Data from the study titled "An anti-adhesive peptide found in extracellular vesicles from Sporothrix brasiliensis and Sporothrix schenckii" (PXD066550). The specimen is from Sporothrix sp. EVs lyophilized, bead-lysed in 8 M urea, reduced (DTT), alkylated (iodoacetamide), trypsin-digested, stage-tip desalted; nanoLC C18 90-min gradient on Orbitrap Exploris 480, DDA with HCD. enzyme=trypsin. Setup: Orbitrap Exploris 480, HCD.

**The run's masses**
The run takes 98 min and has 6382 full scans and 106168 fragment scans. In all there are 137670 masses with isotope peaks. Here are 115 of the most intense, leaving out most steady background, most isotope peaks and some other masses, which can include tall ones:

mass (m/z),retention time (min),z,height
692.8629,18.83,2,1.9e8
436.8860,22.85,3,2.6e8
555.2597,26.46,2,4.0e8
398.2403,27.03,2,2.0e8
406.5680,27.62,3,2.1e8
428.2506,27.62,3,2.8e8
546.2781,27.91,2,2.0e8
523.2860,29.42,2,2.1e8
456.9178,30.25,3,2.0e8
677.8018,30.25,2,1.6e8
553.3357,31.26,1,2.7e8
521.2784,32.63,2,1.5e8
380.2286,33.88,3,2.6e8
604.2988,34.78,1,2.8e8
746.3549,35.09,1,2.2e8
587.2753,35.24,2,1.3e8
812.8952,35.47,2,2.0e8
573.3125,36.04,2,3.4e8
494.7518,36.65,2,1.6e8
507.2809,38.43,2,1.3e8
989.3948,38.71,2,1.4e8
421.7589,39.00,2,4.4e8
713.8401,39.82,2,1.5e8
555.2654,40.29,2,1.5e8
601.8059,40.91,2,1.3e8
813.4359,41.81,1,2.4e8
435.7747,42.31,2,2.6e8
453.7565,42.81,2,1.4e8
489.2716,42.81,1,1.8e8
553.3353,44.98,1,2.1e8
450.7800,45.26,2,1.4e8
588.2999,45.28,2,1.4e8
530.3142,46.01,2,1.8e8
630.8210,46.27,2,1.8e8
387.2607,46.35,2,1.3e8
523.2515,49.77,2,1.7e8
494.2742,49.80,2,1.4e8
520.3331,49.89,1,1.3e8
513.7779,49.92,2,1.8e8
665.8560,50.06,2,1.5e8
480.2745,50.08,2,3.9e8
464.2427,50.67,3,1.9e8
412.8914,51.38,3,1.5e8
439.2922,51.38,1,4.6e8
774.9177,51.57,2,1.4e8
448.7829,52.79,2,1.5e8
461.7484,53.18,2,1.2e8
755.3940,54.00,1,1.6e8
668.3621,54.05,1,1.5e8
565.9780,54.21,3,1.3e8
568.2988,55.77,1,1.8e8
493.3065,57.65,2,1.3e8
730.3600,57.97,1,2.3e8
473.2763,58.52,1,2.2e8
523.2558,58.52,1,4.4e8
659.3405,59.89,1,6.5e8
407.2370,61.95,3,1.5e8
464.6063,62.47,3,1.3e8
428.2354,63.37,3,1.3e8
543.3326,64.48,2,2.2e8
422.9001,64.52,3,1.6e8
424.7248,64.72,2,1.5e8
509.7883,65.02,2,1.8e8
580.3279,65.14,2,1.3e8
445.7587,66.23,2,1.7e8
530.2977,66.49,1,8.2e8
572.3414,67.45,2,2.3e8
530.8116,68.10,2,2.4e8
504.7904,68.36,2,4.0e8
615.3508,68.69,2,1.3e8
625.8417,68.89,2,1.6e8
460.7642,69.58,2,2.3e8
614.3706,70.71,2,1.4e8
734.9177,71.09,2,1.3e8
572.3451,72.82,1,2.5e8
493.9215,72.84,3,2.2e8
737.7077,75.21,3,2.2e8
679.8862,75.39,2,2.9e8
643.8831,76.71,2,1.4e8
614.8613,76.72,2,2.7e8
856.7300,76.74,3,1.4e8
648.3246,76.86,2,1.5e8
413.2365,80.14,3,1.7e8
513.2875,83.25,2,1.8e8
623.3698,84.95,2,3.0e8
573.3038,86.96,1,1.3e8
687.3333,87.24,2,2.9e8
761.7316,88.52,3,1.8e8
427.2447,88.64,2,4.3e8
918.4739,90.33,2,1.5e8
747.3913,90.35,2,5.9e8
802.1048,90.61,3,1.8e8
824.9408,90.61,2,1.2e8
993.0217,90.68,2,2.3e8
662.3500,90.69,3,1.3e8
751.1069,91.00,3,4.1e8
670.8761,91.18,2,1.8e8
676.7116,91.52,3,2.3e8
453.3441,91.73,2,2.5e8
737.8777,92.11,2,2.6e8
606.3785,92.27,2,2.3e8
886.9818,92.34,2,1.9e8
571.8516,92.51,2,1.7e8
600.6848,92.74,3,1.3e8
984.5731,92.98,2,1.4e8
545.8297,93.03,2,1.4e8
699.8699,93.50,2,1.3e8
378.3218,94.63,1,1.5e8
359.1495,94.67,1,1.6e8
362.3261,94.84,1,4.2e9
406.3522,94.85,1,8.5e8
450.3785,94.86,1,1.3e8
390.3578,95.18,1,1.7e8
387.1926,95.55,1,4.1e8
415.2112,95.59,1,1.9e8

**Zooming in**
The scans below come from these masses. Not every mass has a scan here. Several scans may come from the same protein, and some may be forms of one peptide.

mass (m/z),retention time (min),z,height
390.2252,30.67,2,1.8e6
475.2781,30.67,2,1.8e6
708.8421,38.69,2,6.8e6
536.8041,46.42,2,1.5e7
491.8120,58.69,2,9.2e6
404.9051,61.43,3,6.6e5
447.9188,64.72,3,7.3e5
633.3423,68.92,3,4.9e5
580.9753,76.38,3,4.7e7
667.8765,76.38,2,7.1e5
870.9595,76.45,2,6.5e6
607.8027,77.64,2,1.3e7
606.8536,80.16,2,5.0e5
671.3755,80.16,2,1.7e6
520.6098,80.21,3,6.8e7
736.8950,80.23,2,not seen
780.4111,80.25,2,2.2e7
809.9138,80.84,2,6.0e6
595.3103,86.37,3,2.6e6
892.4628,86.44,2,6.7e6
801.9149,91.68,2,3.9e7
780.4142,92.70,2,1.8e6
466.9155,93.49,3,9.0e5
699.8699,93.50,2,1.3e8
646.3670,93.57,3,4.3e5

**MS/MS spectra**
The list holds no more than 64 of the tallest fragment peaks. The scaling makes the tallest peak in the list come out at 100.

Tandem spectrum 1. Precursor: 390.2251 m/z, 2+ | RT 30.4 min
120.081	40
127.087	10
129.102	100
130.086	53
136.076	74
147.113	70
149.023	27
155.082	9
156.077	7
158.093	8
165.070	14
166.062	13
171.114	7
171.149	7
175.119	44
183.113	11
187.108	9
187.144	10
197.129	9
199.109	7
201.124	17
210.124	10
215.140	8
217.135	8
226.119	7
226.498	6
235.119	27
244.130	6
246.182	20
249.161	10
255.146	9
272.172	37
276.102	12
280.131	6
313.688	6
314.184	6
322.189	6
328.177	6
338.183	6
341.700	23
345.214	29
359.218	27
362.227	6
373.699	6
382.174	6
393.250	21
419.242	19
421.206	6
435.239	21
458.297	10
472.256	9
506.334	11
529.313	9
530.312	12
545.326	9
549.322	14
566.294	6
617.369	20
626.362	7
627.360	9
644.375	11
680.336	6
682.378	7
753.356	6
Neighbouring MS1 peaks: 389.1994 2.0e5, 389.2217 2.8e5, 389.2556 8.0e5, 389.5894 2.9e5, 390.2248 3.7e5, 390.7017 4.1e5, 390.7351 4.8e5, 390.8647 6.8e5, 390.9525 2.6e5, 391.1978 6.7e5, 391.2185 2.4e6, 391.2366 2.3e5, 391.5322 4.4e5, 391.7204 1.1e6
Annotation:
y1 147.11
y3 345.21
y4 458.30
y5 545.33
y6 682.38
y6++ 341.70
b2 235.12
b4 435.24
y1-H2O 129.10
y1-NH3 130.09
int. HSI 338.18
What it could be:
* PHSIPTK	highly likely
From: Small ribosomal subunit protein uS5 (RPS2, A0ABP0BII4, Sporothrix eucalyptigena)

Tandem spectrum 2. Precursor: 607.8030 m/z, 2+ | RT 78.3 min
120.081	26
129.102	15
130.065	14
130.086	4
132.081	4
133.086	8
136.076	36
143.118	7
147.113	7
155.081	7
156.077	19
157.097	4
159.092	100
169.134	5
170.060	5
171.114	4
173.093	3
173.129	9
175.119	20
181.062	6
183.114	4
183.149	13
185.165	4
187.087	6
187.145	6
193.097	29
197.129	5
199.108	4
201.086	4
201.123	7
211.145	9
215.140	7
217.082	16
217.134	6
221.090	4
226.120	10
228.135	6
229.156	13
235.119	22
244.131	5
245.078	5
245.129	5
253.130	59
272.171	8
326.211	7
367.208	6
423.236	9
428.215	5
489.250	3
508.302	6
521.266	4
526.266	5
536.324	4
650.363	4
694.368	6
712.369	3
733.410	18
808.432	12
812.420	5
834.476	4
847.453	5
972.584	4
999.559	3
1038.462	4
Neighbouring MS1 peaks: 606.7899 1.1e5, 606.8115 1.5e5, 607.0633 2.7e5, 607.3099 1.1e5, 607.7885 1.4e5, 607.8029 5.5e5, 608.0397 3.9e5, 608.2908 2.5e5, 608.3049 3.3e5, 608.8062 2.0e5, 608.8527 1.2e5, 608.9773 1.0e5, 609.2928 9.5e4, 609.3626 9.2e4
Annotation:
y1 156.08
y2 253.13
y4 423.24
y5 536.32
y6 650.36
y8 808.43
b2 221.09
y2-H2O 235.12
y7-H2O++ 367.21
y9-NH3++ 489.25
a2 193.10
int. LG-CO 143.12
int. LG 171.11
int. LP-CO 183.15
int. LP 211.15
int. NL 228.14
imm(Y) 136.08
imm(W) 159.09
What it could be:
* GYWGTNLGLPH	almost certain
From: Small ribosomal subunit protein uS5 (RPS2, A0ABP0BII4, Sporothrix eucalyptigena)

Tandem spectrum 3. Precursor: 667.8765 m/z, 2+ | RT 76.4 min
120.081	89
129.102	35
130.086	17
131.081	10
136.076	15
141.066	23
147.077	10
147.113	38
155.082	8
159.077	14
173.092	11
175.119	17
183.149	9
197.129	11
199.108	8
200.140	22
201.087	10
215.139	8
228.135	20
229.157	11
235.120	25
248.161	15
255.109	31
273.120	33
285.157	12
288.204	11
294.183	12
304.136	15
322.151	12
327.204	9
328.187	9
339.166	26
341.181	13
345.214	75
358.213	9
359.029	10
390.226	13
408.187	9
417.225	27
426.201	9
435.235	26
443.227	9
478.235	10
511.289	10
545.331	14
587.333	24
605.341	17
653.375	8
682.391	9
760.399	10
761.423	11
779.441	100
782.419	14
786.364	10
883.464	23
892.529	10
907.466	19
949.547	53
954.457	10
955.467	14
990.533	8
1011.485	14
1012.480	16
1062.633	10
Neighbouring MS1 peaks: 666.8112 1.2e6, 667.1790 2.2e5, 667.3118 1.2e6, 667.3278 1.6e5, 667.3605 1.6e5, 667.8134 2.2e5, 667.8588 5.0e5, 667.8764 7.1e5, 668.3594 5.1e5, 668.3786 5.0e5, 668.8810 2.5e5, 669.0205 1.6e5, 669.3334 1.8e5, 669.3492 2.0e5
Against scan 1, the neutral mass is about 555.30 Da heavier. Shared peaks include that scan's y1, y3, y5 and y6. Moved by the same mass: that scan's b4 to 990.53 (b10 here).
Annotation:
y1 147.11
y2 248.16
y3 345.21
y5 545.33
y6 682.39
y7 779.44
y7++ 390.23
y8 892.53
y9 949.55
y10 1062.63
b2 159.08
b3 273.12
b5 443.23
b10 990.53
y1-H2O 129.10
y1-NH3 130.09
y3-H2O 327.20
y3-NH3 328.19
y7-H2O 761.42
b2-H2O 141.07
b3-H2O 255.11
b5-NH3 426.20
a2 131.08
int. PT 199.11
int. NL-CO 200.14
int. NL 228.14
int. PH 235.12
int. NLG 285.16
int. PHS 322.15
int. LPHS 435.24
What it could be:
* GTNLGLPHSIPTK	almost certain
From: Small ribosomal subunit protein uS5 (RPS2, A0ABP0BII4, Sporothrix eucalyptigena)

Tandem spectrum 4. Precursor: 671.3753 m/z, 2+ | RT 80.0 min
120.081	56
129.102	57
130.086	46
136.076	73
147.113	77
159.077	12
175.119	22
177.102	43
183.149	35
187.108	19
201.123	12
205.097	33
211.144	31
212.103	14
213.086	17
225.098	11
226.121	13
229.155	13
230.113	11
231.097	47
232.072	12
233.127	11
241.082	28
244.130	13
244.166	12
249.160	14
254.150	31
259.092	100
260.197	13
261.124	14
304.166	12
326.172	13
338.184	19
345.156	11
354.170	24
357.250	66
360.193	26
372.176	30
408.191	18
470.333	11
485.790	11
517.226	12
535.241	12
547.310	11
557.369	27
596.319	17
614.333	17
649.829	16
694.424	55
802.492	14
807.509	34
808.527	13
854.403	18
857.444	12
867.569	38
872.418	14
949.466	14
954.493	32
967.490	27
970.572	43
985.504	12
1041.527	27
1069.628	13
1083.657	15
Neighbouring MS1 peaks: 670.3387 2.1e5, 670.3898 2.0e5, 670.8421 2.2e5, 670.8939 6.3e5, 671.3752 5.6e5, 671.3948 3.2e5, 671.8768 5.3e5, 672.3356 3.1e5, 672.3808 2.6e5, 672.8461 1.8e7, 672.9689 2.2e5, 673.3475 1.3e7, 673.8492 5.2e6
Annotation:
y1 147.11
y2 260.20
y3 357.25
y4 470.33
y5 557.37
y6 694.42
y7 807.51
y8 970.57
y8++ 485.79
y9 1083.66
b2 259.09
b3 372.18
b4 535.24
b7 872.42
b8 985.50
y1-H2O 129.10
y1-NH3 130.09
b2-H2O 241.08
b3-H2O 354.17
b4-H2O 517.23
b7-H2O 854.40
b8-H2O 967.49
a2 231.10
int. LP-CO 183.15
int. SL 201.12
int. LP 211.14
int. HS 225.10
int. LHS 338.18
imm(Y) 136.08
What it could be:
* EEIYLHSLPIK	almost certain
From: Small ribosomal subunit protein uS5 (RPS2, A0ABP0BII4, Sporothrix eucalyptigena)

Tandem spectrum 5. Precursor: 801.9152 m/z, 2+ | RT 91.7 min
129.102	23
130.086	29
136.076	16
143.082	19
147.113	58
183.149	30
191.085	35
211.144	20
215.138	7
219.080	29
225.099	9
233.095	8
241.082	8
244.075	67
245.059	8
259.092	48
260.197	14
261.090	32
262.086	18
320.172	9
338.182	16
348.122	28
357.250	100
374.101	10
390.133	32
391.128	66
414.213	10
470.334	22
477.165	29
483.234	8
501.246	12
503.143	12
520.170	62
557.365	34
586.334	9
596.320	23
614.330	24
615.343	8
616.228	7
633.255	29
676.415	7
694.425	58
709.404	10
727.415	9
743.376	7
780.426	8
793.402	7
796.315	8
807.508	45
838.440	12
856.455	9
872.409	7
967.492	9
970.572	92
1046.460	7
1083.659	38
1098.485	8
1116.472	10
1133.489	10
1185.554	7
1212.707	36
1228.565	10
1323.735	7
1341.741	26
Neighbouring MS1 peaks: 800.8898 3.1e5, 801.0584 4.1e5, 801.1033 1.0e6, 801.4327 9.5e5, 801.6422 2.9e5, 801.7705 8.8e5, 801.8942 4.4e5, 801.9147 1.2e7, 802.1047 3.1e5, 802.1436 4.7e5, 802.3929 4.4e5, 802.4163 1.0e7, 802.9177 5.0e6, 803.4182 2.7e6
Relative to scan 4, the neutral mass is about 261.08 Da heavier. Recurring here: that scan's y2, y3, y4, y5, y6, y7, y8 and y9. Shifted by that mass: that scan's b2 to 520.17 (b4 here), b3 to 633.26 (b5 here), b4 to 796.32 (b6 here), b7 to 1133.49 (b9 here).
Annotation:
y1 147.11
y2 260.20
y3 357.25
y4 470.33
y5 557.37
y6 694.43
y7 807.51
y8 970.57
y9 1083.66
y10 1212.71
y11 1341.74
b2 262.09
b3 391.13
b4 520.17
b5 633.26
b6 796.32
b8 1046.46
b9 1133.49
y1-H2O 129.10
y1-NH3 130.09
y6-H2O 676.42
y11-H2O 1323.74
b2-H2O 244.08
b10-H2O 1228.57
prec-NH3++ 793.40
int. LP-CO 183.15
int. LP 211.14
int. HS 225.10
int. ME-CO 233.10
int. EE-H2O 241.08
int. EE 259.09
int. ME 261.09
int. LHS-H2O 320.17
int. LHS 338.18
int. MEE 390.13
int. YLH 414.21
int. YLHS 501.25
imm(Y) 136.08
What it could be:
* (carb)-SMEEIYLHSLPIK	more likely than not
From: Small ribosomal subunit protein uS5 (RPS2, A0ABP0BII4, Sporothrix eucalyptigena), if the peptide is right

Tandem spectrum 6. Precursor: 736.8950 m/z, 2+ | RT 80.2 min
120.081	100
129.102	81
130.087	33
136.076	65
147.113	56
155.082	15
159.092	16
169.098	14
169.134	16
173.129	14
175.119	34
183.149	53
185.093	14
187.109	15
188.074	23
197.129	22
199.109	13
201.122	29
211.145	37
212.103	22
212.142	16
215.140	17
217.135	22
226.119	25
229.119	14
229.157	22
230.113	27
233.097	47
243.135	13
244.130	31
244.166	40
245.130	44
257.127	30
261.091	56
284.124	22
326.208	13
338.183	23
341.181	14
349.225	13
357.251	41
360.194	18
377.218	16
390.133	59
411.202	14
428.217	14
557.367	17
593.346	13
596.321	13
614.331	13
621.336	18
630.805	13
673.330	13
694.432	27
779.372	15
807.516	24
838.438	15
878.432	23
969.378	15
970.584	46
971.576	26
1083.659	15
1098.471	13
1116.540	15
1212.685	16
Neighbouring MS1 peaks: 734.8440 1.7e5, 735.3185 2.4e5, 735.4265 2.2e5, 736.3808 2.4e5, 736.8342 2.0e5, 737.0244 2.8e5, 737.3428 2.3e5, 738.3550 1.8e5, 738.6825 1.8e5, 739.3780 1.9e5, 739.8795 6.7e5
Against scan 4, the neutral mass is about 131.04 Da heavier. Shared peaks include that scan's y1, y3, y5, y6, y7, y8 and y9. Moved by the same mass: scan 4's b2 to 390.13 (b3 here), b8 to 1116.54 (b9 here).
Annotation:
y1 147.11
y3 357.25
y5 557.37
y6 694.43
y7 807.52
y8 970.58
y9 1083.66
y10 1212.69
b2 261.09
b3 390.13
b6 779.37
b9 1116.54
y1-H2O 129.10
y1-NH3 130.09
a2 233.10
int. LHS 338.18
imm(Y) 136.08
What it could be:
* MEEIYLHSLPIK	almost certain
From: Small ribosomal subunit protein uS5 (RPS2, A0ABP0BII4, Sporothrix eucalyptigena)

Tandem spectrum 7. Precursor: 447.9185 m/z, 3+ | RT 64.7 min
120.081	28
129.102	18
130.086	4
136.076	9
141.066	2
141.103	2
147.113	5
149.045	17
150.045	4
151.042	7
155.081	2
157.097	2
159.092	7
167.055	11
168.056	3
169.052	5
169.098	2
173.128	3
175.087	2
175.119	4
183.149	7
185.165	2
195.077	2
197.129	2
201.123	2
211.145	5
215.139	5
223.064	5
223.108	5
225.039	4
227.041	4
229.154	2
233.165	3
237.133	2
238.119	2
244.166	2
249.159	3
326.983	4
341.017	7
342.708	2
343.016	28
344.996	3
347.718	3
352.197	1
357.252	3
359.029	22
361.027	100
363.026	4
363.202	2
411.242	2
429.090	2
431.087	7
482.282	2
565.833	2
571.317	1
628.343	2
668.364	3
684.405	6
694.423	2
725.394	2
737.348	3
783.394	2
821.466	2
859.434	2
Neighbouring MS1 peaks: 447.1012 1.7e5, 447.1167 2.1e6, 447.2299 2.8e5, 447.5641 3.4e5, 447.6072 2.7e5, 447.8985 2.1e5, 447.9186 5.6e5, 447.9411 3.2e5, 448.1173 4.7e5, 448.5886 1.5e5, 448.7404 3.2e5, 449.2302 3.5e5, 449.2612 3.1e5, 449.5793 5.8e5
Annotation: no assignments
What it could be: not identified

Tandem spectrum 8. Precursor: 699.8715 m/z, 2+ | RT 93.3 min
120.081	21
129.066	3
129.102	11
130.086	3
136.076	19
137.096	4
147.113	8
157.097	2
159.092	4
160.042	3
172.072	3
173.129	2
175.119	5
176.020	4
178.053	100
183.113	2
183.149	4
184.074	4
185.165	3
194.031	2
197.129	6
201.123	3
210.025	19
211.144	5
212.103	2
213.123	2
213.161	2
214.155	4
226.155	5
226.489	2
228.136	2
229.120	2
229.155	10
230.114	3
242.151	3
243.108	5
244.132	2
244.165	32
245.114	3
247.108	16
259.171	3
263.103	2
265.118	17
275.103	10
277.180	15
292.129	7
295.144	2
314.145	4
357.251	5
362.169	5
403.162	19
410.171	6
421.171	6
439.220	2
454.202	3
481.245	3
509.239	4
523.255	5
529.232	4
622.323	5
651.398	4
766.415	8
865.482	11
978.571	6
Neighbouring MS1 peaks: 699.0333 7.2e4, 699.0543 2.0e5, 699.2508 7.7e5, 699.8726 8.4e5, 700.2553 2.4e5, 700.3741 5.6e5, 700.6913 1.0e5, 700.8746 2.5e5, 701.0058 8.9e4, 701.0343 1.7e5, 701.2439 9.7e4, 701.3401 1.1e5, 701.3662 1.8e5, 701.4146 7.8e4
Annotation:
y1 147.11
y2 244.17
y3 357.25
y6 766.42
y7 865.48
y8 978.57
b3 421.17
y1-H2O 129.10
y1-NH3 130.09
y2-H2O 226.16
b2-H2O 275.10
b3-H2O 403.16
a2 265.12
int. VDF 362.17
int. DFF 410.17
int. VDFF 509.24
int. DFFL 523.26
imm(F) 120.08
imm(Y) 136.08
What it could be:
* EYQIVDFFLPK	almost certain
From: Small ribosomal subunit protein uS5 (RPS2, A0ABP0BII4, Sporothrix eucalyptigena)

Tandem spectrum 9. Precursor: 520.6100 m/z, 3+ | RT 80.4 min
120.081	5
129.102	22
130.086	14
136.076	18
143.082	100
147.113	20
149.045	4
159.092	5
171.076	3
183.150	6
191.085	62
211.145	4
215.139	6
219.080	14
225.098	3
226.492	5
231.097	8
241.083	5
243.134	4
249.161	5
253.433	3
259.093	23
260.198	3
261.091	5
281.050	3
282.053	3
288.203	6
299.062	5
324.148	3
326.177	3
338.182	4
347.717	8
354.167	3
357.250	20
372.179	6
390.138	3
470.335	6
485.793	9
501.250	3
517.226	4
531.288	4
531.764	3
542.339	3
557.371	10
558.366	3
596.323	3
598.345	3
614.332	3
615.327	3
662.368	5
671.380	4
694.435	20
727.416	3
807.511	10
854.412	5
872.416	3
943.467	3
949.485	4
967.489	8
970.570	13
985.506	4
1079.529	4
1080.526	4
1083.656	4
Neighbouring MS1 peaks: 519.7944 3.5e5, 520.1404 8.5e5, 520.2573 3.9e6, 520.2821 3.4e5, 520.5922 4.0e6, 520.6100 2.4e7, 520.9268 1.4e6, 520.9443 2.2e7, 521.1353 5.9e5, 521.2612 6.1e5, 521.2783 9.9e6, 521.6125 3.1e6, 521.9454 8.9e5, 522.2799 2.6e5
Relative to scan 6, this peptide measures about 87.03 Da heavier. The peaks in common include scan 6's y1, y3, y5, y6, y7, y8 and y9.
Annotation:
y1 147.11
y2 260.20
y3 357.25
y4 470.34
y5 557.37
y6 694.44
y6++ 347.72
y7 807.51
y8 970.57
y8++ 485.79
y9 1083.66
y9++ 542.34
y11++ 671.38
b2 219.08
y1-H2O 129.10
y1-NH3 130.09
y10-NH3++ 598.35
y11-H2O++ 662.37
a2 191.09
int. LP-CO 183.15
int. LP 211.15
int. EI-CO 215.14
int. HS 225.10
int. EE-CO 231.10
int. EE-H2O 241.08
int. EI 243.13
int. EE 259.09
int. ME 261.09
int. LHS 338.18
int. EEI-H2O 354.17
int. EEI 372.18
int. YLHS 501.25
imm(Y) 136.08
What it could be:
* SMEEIYLHSLPIK	almost certain
From: Small ribosomal subunit protein uS5 (RPS2, A0ABP0BII4, Sporothrix eucalyptigena)

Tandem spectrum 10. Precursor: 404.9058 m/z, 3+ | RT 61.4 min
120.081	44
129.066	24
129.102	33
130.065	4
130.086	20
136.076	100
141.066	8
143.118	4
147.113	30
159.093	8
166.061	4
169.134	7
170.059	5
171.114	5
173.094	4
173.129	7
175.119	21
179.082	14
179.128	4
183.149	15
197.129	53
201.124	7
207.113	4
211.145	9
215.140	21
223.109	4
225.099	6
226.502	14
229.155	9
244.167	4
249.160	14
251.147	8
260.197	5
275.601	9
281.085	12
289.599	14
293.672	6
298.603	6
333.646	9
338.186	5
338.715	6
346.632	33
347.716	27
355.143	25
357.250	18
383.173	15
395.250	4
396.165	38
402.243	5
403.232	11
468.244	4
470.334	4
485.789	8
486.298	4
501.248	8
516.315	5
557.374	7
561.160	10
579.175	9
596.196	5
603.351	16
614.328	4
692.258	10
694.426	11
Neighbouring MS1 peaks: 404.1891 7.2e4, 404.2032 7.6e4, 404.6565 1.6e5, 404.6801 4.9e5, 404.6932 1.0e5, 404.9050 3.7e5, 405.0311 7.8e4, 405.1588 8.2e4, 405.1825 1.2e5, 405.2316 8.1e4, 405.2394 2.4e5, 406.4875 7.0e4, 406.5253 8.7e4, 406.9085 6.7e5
Compared with scan 4, this peptide measures about 129.04 Da lighter. The peaks in common include scan 4's y1, y2, y3, y4, y6 and y8++.
Annotation:
y1 147.11
y2 260.20
y3 357.25
y3++ 179.13
y4 470.33
y6 694.43
y6++ 347.72
y8++ 485.79
y1-H2O 129.10
y1-NH3 130.09
y6-H2O++ 338.72
y7-H2O++ 395.25
a2 215.14
int. LHS 338.19
int. YLHS 501.25
imm(Y) 136.08
What it could be:
* EIYLHSLPIK	almost certain
From: Small ribosomal subunit protein uS5 (RPS2, A0ABP0BII4, Sporothrix eucalyptigena)

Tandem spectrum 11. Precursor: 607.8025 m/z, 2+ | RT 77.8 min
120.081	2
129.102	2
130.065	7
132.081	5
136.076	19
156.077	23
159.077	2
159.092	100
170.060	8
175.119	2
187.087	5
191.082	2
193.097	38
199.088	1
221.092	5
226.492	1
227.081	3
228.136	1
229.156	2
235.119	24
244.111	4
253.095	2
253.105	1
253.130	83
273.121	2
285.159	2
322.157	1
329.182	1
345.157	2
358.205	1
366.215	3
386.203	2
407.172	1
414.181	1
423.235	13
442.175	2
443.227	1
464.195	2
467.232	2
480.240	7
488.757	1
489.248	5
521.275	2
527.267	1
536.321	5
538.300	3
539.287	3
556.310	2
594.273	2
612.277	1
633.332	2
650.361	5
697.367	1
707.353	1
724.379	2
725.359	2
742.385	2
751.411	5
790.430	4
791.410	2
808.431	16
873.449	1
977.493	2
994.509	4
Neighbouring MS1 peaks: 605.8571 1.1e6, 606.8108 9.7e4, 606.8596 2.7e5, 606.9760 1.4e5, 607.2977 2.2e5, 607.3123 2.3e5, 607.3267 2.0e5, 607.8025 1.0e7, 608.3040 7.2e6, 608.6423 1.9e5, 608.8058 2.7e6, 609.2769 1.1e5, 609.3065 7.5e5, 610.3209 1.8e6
The same precursor as scan 2. Shared peaks include that scan's b2, y1, y2, y4, y5, y6 and y8.
Annotation:
y1 156.08
y2 253.13
y3 366.22
y4 423.24
y5 536.32
y6 650.36
y7 751.41
y8 808.43
y9 994.51
b2 221.09
b3 407.17
b4 464.20
y2-H2O 235.12
y6-NH3 633.33
y8-NH3 791.41
y9-NH3 977.49
y9-H2O++ 488.76
y9-NH3++ 489.25
a2 193.10
int. GT 159.08
int. NL 228.14
int. WG 244.11
int. GTN 273.12
int. TNL 329.18
int. WGT 345.16
int. GTNL 386.20
imm(Y) 136.08
imm(W) 159.09
What it could be:
* GYWGTNLGLPH	almost certain
From: Small ribosomal subunit protein uS5 (RPS2, A0ABP0BII4, Sporothrix eucalyptigena)

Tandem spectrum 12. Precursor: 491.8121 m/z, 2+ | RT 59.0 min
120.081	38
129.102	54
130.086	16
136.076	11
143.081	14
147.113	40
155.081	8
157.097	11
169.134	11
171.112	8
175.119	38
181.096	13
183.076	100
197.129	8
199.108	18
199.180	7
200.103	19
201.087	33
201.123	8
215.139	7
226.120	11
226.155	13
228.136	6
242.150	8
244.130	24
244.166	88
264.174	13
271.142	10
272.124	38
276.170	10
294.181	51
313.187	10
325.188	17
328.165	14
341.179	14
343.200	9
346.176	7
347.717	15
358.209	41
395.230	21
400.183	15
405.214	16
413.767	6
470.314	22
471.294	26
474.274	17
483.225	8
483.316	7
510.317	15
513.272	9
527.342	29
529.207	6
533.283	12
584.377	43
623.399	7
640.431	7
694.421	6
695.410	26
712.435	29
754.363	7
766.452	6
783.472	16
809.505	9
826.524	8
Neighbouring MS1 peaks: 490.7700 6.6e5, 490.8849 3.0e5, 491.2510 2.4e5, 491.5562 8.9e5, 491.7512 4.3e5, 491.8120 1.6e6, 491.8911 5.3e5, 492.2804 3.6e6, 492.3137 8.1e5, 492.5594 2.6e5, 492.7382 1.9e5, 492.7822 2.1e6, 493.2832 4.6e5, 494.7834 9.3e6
Annotation:
y1 175.12
y4 527.34
y4++ 264.17
y5 640.43
y7 826.52
y7++ 413.77
b1 157.10
b2 244.13
b3 343.20
y4-NH3 510.32
y5-NH3 623.40
y7-NH3 809.51
b2-H2O 226.12
b3-H2O 325.19
a1 129.10
What it could be:
* (carb)-LSVIPVRR	highly likely
From: Small ribosomal subunit protein uS5 (RPS2, A0ABP0BII4, Sporothrix eucalyptigena)

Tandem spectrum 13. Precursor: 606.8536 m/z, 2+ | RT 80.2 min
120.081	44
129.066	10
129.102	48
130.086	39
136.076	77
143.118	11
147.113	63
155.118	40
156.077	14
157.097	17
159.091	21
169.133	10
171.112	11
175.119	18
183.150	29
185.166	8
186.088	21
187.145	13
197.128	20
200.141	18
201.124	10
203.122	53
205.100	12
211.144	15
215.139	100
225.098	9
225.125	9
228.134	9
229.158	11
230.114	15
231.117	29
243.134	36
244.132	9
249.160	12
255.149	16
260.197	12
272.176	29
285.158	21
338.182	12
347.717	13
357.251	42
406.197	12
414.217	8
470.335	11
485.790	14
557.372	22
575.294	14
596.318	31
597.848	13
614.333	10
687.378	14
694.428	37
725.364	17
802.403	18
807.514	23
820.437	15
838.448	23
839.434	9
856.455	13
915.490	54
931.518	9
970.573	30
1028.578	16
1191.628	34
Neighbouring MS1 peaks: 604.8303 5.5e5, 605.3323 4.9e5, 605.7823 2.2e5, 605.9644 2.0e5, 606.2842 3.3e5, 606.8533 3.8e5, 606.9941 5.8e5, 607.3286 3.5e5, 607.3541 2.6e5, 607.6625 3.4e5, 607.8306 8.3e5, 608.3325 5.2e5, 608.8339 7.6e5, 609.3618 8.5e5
Same neutral mass as scan 10, at another charge, but 19 min later. The peaks in common include that scan's y1, y2, y3, y4, y6, y6++ and y8++.
Annotation:
y1 147.11
y2 260.20
y3 357.25
y4 470.34
y5 557.37
y6 694.43
y6++ 347.72
y7 807.51
y8 970.57
y8++ 485.79
b2 243.13
b3 406.20
b7 856.46
y1-H2O 129.10
y1-NH3 130.09
b2-H2O 225.13
b6-H2O 725.36
b7-H2O 838.45
a2 215.14
prec-H2O++ 597.85
int. LP-CO 183.15
int. SL 201.12
int. LP 211.14
int. HS 225.10
int. LHS 338.18
int. YLH 414.22
imm(Y) 136.08
What it could be:
* EIYLHSLPIK	almost certain
From: Small ribosomal subunit protein uS5 (RPS2, A0ABP0BII4, Sporothrix eucalyptigena)

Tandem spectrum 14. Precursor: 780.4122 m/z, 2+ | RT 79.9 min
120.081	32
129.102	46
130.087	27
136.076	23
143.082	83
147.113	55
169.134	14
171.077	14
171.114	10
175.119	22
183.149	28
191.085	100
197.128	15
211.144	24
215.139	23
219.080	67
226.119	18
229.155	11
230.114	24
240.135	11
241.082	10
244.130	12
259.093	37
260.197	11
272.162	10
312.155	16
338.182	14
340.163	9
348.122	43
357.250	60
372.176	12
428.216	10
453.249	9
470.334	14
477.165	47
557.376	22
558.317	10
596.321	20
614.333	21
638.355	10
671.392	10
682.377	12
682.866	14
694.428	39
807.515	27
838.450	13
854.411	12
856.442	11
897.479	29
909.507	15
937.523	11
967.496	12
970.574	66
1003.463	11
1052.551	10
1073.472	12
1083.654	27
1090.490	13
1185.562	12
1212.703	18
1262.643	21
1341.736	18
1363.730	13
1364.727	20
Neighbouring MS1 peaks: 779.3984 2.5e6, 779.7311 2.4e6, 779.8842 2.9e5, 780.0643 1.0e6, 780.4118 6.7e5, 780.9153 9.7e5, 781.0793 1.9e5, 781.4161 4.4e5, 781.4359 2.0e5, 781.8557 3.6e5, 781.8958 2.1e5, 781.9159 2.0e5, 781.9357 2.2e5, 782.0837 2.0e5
Same neutral mass as scan 9, in a different charge state. Shared peaks include that scan's y1, y2, y3, y4, y6, y7, y8 and y9.
Annotation:
y1 147.11
y2 260.20
y3 357.25
y4 470.33
y6 694.43
y7 807.52
y8 970.57
y9 1083.65
y10 1212.70
y11 1341.74
b2 219.08
b3 348.12
b4 477.17
b8 1003.46
b9 1090.49
y1-H2O 129.10
y1-NH3 130.09
b10-H2O 1185.56
a2 191.09
int. LP-CO 183.15
int. LP 211.14
int. EE-H2O 241.08
int. EE 259.09
int. LHS 338.18
int. EEI 372.18
imm(Y) 136.08
What it could be:
* SMEEIYLHSLPIK	almost certain
From: Small ribosomal subunit protein uS5 (RPS2, A0ABP0BII4, Sporothrix eucalyptigena)

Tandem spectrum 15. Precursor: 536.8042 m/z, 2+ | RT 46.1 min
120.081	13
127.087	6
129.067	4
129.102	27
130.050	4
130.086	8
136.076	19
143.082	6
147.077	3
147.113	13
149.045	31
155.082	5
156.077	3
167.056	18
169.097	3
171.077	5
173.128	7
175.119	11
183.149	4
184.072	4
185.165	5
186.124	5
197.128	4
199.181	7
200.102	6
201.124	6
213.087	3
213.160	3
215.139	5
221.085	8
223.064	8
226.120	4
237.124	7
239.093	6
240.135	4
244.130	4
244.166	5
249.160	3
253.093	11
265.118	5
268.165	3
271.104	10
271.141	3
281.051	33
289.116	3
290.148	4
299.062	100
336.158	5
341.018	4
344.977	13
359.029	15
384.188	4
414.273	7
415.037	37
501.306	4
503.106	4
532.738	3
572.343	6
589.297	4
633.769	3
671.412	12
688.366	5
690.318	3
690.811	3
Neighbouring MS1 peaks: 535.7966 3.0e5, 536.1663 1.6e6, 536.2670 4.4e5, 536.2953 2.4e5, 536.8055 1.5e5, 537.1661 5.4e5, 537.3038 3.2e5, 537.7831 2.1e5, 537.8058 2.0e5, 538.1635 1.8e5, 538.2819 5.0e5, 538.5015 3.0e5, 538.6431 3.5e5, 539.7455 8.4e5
Annotation:
y1 147.11
y4 414.27
y5 501.31
y6 572.34
y7 671.41
b3 289.12
y1-H2O 129.10
y1-NH3 130.09
b2-H2O 184.07
b3-H2O 271.10
b4-H2O 384.19
What it could be:
* (carb)-GTSLVASPAVK	about even
From: Small ribosomal subunit protein uS5 (RPS2, A0ABP0BII4, Sporothrix eucalyptigena), if the peptide is right

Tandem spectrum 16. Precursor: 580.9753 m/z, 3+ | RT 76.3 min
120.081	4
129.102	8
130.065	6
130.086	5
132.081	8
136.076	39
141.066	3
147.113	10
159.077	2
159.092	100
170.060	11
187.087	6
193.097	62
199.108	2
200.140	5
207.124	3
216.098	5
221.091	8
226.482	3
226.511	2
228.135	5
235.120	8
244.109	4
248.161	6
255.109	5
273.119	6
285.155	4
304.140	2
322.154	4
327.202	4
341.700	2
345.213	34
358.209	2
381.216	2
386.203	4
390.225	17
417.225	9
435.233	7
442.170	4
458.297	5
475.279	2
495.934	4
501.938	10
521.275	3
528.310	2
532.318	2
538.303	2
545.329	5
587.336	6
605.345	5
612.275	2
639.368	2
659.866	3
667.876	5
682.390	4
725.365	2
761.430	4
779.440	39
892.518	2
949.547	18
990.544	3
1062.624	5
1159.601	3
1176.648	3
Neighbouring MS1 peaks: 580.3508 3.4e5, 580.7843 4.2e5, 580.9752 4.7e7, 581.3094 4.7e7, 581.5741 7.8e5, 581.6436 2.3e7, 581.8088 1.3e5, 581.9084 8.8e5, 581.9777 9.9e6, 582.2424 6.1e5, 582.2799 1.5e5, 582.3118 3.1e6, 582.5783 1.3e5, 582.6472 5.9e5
Relative to scan 3, this peptide measures about 406.17 Da heavier. The two peak together, so the shorter may have broken off the longer in the ion source. The peaks in common include scan 3's y3, y5, y6, y7, y7++, y8, y9 and y10.
Annotation:
y1 147.11
y2 248.16
y3 345.21
y4 458.30
y5 545.33
y6 682.39
y6++ 341.70
y7 779.44
y7++ 390.23
y8 892.52
y9 949.55
y9++ 475.28
y10 1062.62
y12++ 639.37
y13++ 667.88
b2 221.09
y1-H2O 129.10
y1-NH3 130.09
y3-H2O 327.20
y5-NH3 528.31
y7-H2O 761.43
y7-H2O++ 381.22
a2 193.10
int. GT-H2O 141.07
int. GT 159.08
int. PT 199.11
int. NL-CO 200.14
int. PH-CO 207.12
int. TN 216.10
int. NL 228.14
int. PH 235.12
int. WG 244.11
int. GTN-H2O 255.11
int. GTN 273.12
int. NLG 285.16
int. PHS-H2O 304.14
int. PHS 322.15
int. GTNL 386.20
int. LPHS 435.23
imm(Y) 136.08
imm(W) 159.09
What it could be:
* GYWGTNLGLPHSIPTK	almost certain
From: Small ribosomal subunit protein uS5 (RPS2, A0ABP0BII4, Sporothrix eucalyptigena)

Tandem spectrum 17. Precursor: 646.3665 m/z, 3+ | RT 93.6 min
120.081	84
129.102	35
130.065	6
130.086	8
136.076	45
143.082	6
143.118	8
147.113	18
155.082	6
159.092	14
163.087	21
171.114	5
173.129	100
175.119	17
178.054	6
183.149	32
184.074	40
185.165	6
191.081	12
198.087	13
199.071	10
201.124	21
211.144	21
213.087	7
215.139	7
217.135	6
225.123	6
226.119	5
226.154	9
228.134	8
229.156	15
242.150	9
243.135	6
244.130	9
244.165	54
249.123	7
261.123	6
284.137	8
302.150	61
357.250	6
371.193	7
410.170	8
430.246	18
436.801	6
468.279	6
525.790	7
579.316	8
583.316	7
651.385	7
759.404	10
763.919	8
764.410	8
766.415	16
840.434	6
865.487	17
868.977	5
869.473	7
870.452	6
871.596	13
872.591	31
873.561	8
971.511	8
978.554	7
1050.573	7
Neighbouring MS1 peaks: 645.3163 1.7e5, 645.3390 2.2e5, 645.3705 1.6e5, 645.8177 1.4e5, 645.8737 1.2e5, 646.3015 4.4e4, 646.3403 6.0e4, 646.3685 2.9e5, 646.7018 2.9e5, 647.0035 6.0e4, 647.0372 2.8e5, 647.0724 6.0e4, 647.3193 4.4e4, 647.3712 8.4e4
Relative to scan 8, the neutral mass is about 538.35 Da heavier. Shared peaks include scan 8's y1, y2, y3, y6, y7 and y8.
Annotation:
y1 147.11
y2 244.17
y3 357.25
y5 651.39
y6 766.42
y7 865.49
y8 978.55
y12++ 763.92
y14++ 868.98
b2 201.12
y1-H2O 129.10
y1-NH3 130.09
y2-H2O 226.15
a2 173.13
int. DFF 410.17
int. PIKE 468.28
int. PIKEYQ 759.40
imm(F) 120.08
imm(Y) 136.08
y14++ isotope 869.47
What it could be:
* SLPIKEYQIVDFFLPK	almost certain
From: Small ribosomal subunit protein uS5 (RPS2, A0ABP0BII4, Sporothrix eucalyptigena)

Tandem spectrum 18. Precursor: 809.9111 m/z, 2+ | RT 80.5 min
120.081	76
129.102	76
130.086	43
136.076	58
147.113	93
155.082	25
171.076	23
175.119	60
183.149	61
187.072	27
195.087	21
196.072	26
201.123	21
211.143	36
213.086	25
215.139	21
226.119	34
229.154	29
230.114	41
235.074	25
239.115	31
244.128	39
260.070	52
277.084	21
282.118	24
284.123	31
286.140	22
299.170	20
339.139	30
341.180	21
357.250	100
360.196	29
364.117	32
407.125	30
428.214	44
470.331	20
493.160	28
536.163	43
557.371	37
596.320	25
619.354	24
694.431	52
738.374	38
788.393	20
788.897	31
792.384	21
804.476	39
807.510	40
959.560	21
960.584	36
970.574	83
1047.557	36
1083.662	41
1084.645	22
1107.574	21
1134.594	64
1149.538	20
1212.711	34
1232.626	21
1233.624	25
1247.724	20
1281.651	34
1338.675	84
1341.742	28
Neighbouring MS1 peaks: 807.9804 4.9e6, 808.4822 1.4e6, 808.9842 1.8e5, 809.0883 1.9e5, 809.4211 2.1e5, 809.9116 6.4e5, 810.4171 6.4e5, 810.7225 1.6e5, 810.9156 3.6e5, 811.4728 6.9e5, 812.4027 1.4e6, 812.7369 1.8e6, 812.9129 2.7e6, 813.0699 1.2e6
Compared with scan 14, the neutral mass is about 59.00 Da heavier. The peaks in common include that scan's y3, y4, y6, y7, y8, y9, y10 and y11. Shifted by that mass: scan 14's b3 to 407.13, b4 to 536.16.
Annotation:
y1 147.11
y3 357.25
y4 470.33
y5 557.37
y6 694.43
y7 807.51
y8 970.57
y9 1083.66
y10 1212.71
y11 1341.74
b3 407.13
b4 536.16
y1-H2O 129.10
y1-NH3 130.09
b2-H2O 260.07
imm(Y) 136.08
What it could be:
* (carb)-SM(ox)EEIYLHSLPIK	highly likely
From: Small ribosomal subunit protein uS5 (RPS2, A0ABP0BII4, Sporothrix eucalyptigena)

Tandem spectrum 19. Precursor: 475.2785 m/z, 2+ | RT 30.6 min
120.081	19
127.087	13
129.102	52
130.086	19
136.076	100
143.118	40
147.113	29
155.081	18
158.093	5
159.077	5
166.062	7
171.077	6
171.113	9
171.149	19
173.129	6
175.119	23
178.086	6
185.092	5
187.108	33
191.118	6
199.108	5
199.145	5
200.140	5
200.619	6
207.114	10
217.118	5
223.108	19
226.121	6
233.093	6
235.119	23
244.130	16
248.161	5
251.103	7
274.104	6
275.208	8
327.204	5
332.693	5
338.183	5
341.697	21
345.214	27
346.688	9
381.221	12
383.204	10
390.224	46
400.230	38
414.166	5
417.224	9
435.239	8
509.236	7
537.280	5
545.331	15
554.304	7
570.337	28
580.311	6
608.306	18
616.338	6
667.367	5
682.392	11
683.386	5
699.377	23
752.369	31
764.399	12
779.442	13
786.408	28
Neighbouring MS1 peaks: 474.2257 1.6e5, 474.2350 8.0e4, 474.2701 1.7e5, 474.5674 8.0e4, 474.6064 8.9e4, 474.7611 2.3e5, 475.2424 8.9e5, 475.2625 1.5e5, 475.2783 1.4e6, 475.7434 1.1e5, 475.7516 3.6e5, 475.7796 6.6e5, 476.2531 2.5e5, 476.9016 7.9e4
Compared with scan 1, the neutral mass is about 170.11 Da heavier. The two peak together, so the shorter may have broken off the longer in the ion source. Recurring here: that scan's y1, y3, y5, y6 and y6++.
Annotation:
y1 147.11
y2 248.16
y3 345.21
y5 545.33
y6 682.39
y6++ 341.70
y7 779.44
y7++ 390.22
b2 171.11
y1-H2O 129.10
y1-NH3 130.09
y3-H2O 327.20
y6-H2O++ 332.69
y7-H2O++ 381.22
a2 143.12
int. HSI 338.18
int. LPHS 435.24
What it could be:
* GLPHSIPTK	almost certain
From: Small ribosomal subunit protein uS5 (RPS2, A0ABP0BII4, Sporothrix eucalyptigena)

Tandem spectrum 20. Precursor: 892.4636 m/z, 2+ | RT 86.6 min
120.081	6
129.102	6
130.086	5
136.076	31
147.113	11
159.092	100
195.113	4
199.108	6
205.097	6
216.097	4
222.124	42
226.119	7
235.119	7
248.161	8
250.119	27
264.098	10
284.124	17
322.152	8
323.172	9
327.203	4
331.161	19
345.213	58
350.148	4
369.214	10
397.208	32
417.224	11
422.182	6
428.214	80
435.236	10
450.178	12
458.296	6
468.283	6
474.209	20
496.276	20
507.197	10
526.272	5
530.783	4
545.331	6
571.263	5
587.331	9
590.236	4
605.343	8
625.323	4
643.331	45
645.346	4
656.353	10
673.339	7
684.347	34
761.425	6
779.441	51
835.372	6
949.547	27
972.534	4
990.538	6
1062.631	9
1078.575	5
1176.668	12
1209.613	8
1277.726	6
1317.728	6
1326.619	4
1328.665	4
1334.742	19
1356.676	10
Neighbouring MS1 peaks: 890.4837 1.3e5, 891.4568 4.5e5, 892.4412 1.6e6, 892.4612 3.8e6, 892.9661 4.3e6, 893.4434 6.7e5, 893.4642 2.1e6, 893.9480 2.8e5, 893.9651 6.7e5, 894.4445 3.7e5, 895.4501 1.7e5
Relative to scan 16, this peptide measures about 43.01 Da heavier. Shared peaks include scan 16's y1, y2, y3, y4, y5, y7, y9 and y10. Shifted by that mass: scan 16's b2 to 264.10.
Annotation:
y1 147.11
y2 248.16
y3 345.21
y4 458.30
y5 545.33
y7 779.44
y9 949.55
y10 1062.63
y11 1176.67
y12 1277.73
y13 1334.74
b2 264.10
b3 450.18
b4 507.20
b7 835.37
b12 1326.62
y1-H2O 129.10
y1-NH3 130.09
y3-H2O 327.20
y7-H2O 761.43
b5-H2O 590.24
a3 422.18
int. PT 199.11
int. TN 216.10
int. PH 235.12
int. PHS 322.15
int. YW 350.15
int. LPHS 435.24
imm(Y) 136.08
imm(W) 159.09
What it could be:
* (carb)-GYWGTNLGLPHSIPTK	highly likely
From: Small ribosomal subunit protein uS5 (RPS2, A0ABP0BII4, Sporothrix eucalyptigena)

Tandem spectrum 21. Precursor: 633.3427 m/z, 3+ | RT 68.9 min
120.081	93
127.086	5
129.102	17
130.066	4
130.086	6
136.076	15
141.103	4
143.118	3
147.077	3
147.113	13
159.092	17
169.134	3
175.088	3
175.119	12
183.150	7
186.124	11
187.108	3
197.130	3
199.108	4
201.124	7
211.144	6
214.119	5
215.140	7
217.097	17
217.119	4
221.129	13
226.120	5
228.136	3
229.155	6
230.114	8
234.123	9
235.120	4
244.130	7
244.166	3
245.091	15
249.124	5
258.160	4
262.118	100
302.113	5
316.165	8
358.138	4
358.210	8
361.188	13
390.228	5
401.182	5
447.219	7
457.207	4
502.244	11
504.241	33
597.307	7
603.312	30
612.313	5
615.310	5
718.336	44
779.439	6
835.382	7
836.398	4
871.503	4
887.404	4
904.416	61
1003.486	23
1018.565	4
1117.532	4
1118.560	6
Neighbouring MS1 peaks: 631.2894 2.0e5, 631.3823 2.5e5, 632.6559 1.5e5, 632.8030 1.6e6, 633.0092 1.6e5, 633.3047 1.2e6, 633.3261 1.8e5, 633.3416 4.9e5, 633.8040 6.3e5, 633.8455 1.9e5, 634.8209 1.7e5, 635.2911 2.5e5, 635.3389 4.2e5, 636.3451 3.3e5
Annotation: no assignments
What it could be: none found

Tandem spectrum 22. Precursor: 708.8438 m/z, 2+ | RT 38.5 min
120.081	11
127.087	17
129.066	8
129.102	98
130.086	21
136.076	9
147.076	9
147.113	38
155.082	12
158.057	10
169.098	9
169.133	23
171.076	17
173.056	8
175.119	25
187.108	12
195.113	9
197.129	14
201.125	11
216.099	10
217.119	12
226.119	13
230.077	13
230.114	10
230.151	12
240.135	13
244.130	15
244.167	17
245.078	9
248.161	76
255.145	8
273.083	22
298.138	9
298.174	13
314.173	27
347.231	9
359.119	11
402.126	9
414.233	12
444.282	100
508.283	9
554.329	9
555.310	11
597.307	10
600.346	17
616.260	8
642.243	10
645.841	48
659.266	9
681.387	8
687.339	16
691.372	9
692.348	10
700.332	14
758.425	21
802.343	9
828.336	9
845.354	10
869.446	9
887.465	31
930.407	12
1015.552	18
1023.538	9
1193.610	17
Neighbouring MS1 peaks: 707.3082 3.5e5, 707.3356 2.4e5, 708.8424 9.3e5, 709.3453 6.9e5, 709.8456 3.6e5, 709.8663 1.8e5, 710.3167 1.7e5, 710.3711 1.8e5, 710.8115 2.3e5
Annotation:
y1 147.11
y2 248.16
y3 347.23
y4 444.28
y6 758.43
y7 887.47
y8 1015.55
y8++ 508.28
b1 158.06
b2 273.08
b3 402.13
b5 659.27
b6 845.35
y1-H2O 129.10
y1-NH3 130.09
y2-H2O 230.15
y5-H2O 554.33
y5-NH3 555.31
y7-H2O 869.45
b5-NH3 642.24
prec-NH3++ 700.33
int. PV-CO 169.13
int. PV 197.13
int. VT 201.13
int. QP 226.12
int. DE 245.08
int. PVT 298.17
What it could be:
* (carb)-NDEKEWQPVTK	highly likely
From: Small ribosomal subunit protein uS5 (RPS2, A0ABP0BII4, Sporothrix eucalyptigena)

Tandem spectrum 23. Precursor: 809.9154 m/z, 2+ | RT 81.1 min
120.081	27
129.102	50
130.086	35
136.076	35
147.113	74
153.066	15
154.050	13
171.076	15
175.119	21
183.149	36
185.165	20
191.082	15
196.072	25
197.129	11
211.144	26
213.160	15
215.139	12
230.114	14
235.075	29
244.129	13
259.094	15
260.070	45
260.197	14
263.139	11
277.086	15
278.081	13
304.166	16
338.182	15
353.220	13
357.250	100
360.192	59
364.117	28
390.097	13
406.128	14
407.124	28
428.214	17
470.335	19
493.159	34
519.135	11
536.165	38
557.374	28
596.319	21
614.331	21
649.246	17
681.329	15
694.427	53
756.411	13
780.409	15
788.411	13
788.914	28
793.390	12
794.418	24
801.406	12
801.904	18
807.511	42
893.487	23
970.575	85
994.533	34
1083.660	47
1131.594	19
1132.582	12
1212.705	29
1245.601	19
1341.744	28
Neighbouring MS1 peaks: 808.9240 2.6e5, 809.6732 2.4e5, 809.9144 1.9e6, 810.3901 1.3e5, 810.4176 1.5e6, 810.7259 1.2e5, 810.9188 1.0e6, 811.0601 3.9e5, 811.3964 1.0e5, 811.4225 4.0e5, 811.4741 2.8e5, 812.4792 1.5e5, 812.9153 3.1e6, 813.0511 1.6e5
Same precursor as scan 18. Recurring here: scan 18's y3, y4, y6, y7, y8, y9, y10 and y11.
Annotation:
y1 147.11
y2 260.20
y3 357.25
y4 470.34
y6 694.43
y7 807.51
y8 970.58
y9 1083.66
y10 1212.71
y11 1341.74
b2 278.08
b3 407.12
b4 536.17
b5 649.25
y1-H2O 129.10
y1-NH3 130.09
b2-H2O 260.07
prec-NH3++ 801.41
int. LP-CO 183.15
int. LP 211.14
int. EE 259.09
int. M(ox)E 277.09
int. LHS 338.18
int. M(ox)EE 406.13
imm(Y) 136.08
prec-NH3++ isotope 801.90
What it could be:
* (carb)-SM(ox)EEIYLHSLPIK	highly likely
From: Small ribosomal subunit protein uS5 (RPS2, A0ABP0BII4, Sporothrix eucalyptigena)

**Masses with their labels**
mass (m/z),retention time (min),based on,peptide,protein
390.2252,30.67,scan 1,PHSIPTK,RPS2
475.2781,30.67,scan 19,GLPHSIPTK,RPS2
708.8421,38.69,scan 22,(carb)-NDEKEWQPVTK,RPS2
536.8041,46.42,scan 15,(carb)-GTSLVASPAVK (only a guess),"RPS2, if the peptide is right"
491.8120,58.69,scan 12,(carb)-LSVIPVRR,RPS2
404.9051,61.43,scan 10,EIYLHSLPIK,RPS2
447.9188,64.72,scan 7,unknown,-
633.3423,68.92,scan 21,unknown,-
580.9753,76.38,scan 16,GYWGTNLGLPHSIPTK,RPS2
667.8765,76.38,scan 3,GTNLGLPHSIPTK,RPS2
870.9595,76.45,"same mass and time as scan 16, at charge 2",GYWGTNLGLPHSIPTK,RPS2
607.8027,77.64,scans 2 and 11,GYWGTNLGLPH,RPS2
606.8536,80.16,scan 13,EIYLHSLPIK,RPS2
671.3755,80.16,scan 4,EEIYLHSLPIK,RPS2
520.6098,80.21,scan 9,SMEEIYLHSLPIK,RPS2
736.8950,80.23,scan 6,MEEIYLHSLPIK,RPS2
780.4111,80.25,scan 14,SMEEIYLHSLPIK,RPS2
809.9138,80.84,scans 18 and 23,(carb)-SM(ox)EEIYLHSLPIK,RPS2
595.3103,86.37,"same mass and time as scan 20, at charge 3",(carb)-GYWGTNLGLPHSIPTK,RPS2
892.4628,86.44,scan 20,(carb)-GYWGTNLGLPHSIPTK,RPS2
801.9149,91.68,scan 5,(carb)-SMEEIYLHSLPIK (uncertain),"RPS2, if the peptide is right"
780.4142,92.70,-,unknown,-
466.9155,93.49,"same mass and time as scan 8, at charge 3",EYQIVDFFLPK,RPS2
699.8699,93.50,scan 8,EYQIVDFFLPK,RPS2
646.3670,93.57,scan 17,SLPIKEYQIVDFFLPK,RPS2

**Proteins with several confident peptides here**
- Scans 1, 2, 3, 4, 6, 8, 9, 10, 11, 12, 13, 14, 16, 17, 18, 19, 20, 22 and 23: 13 peptides of Small ribosomal subunit protein uS5 (RPS2, A0ABP0BII4, Sporothrix eucalyptigena). These scans cover residues 42-52, 64-87 and 146-169 of its 265 residues. Scans 5 and 15 may belong here too.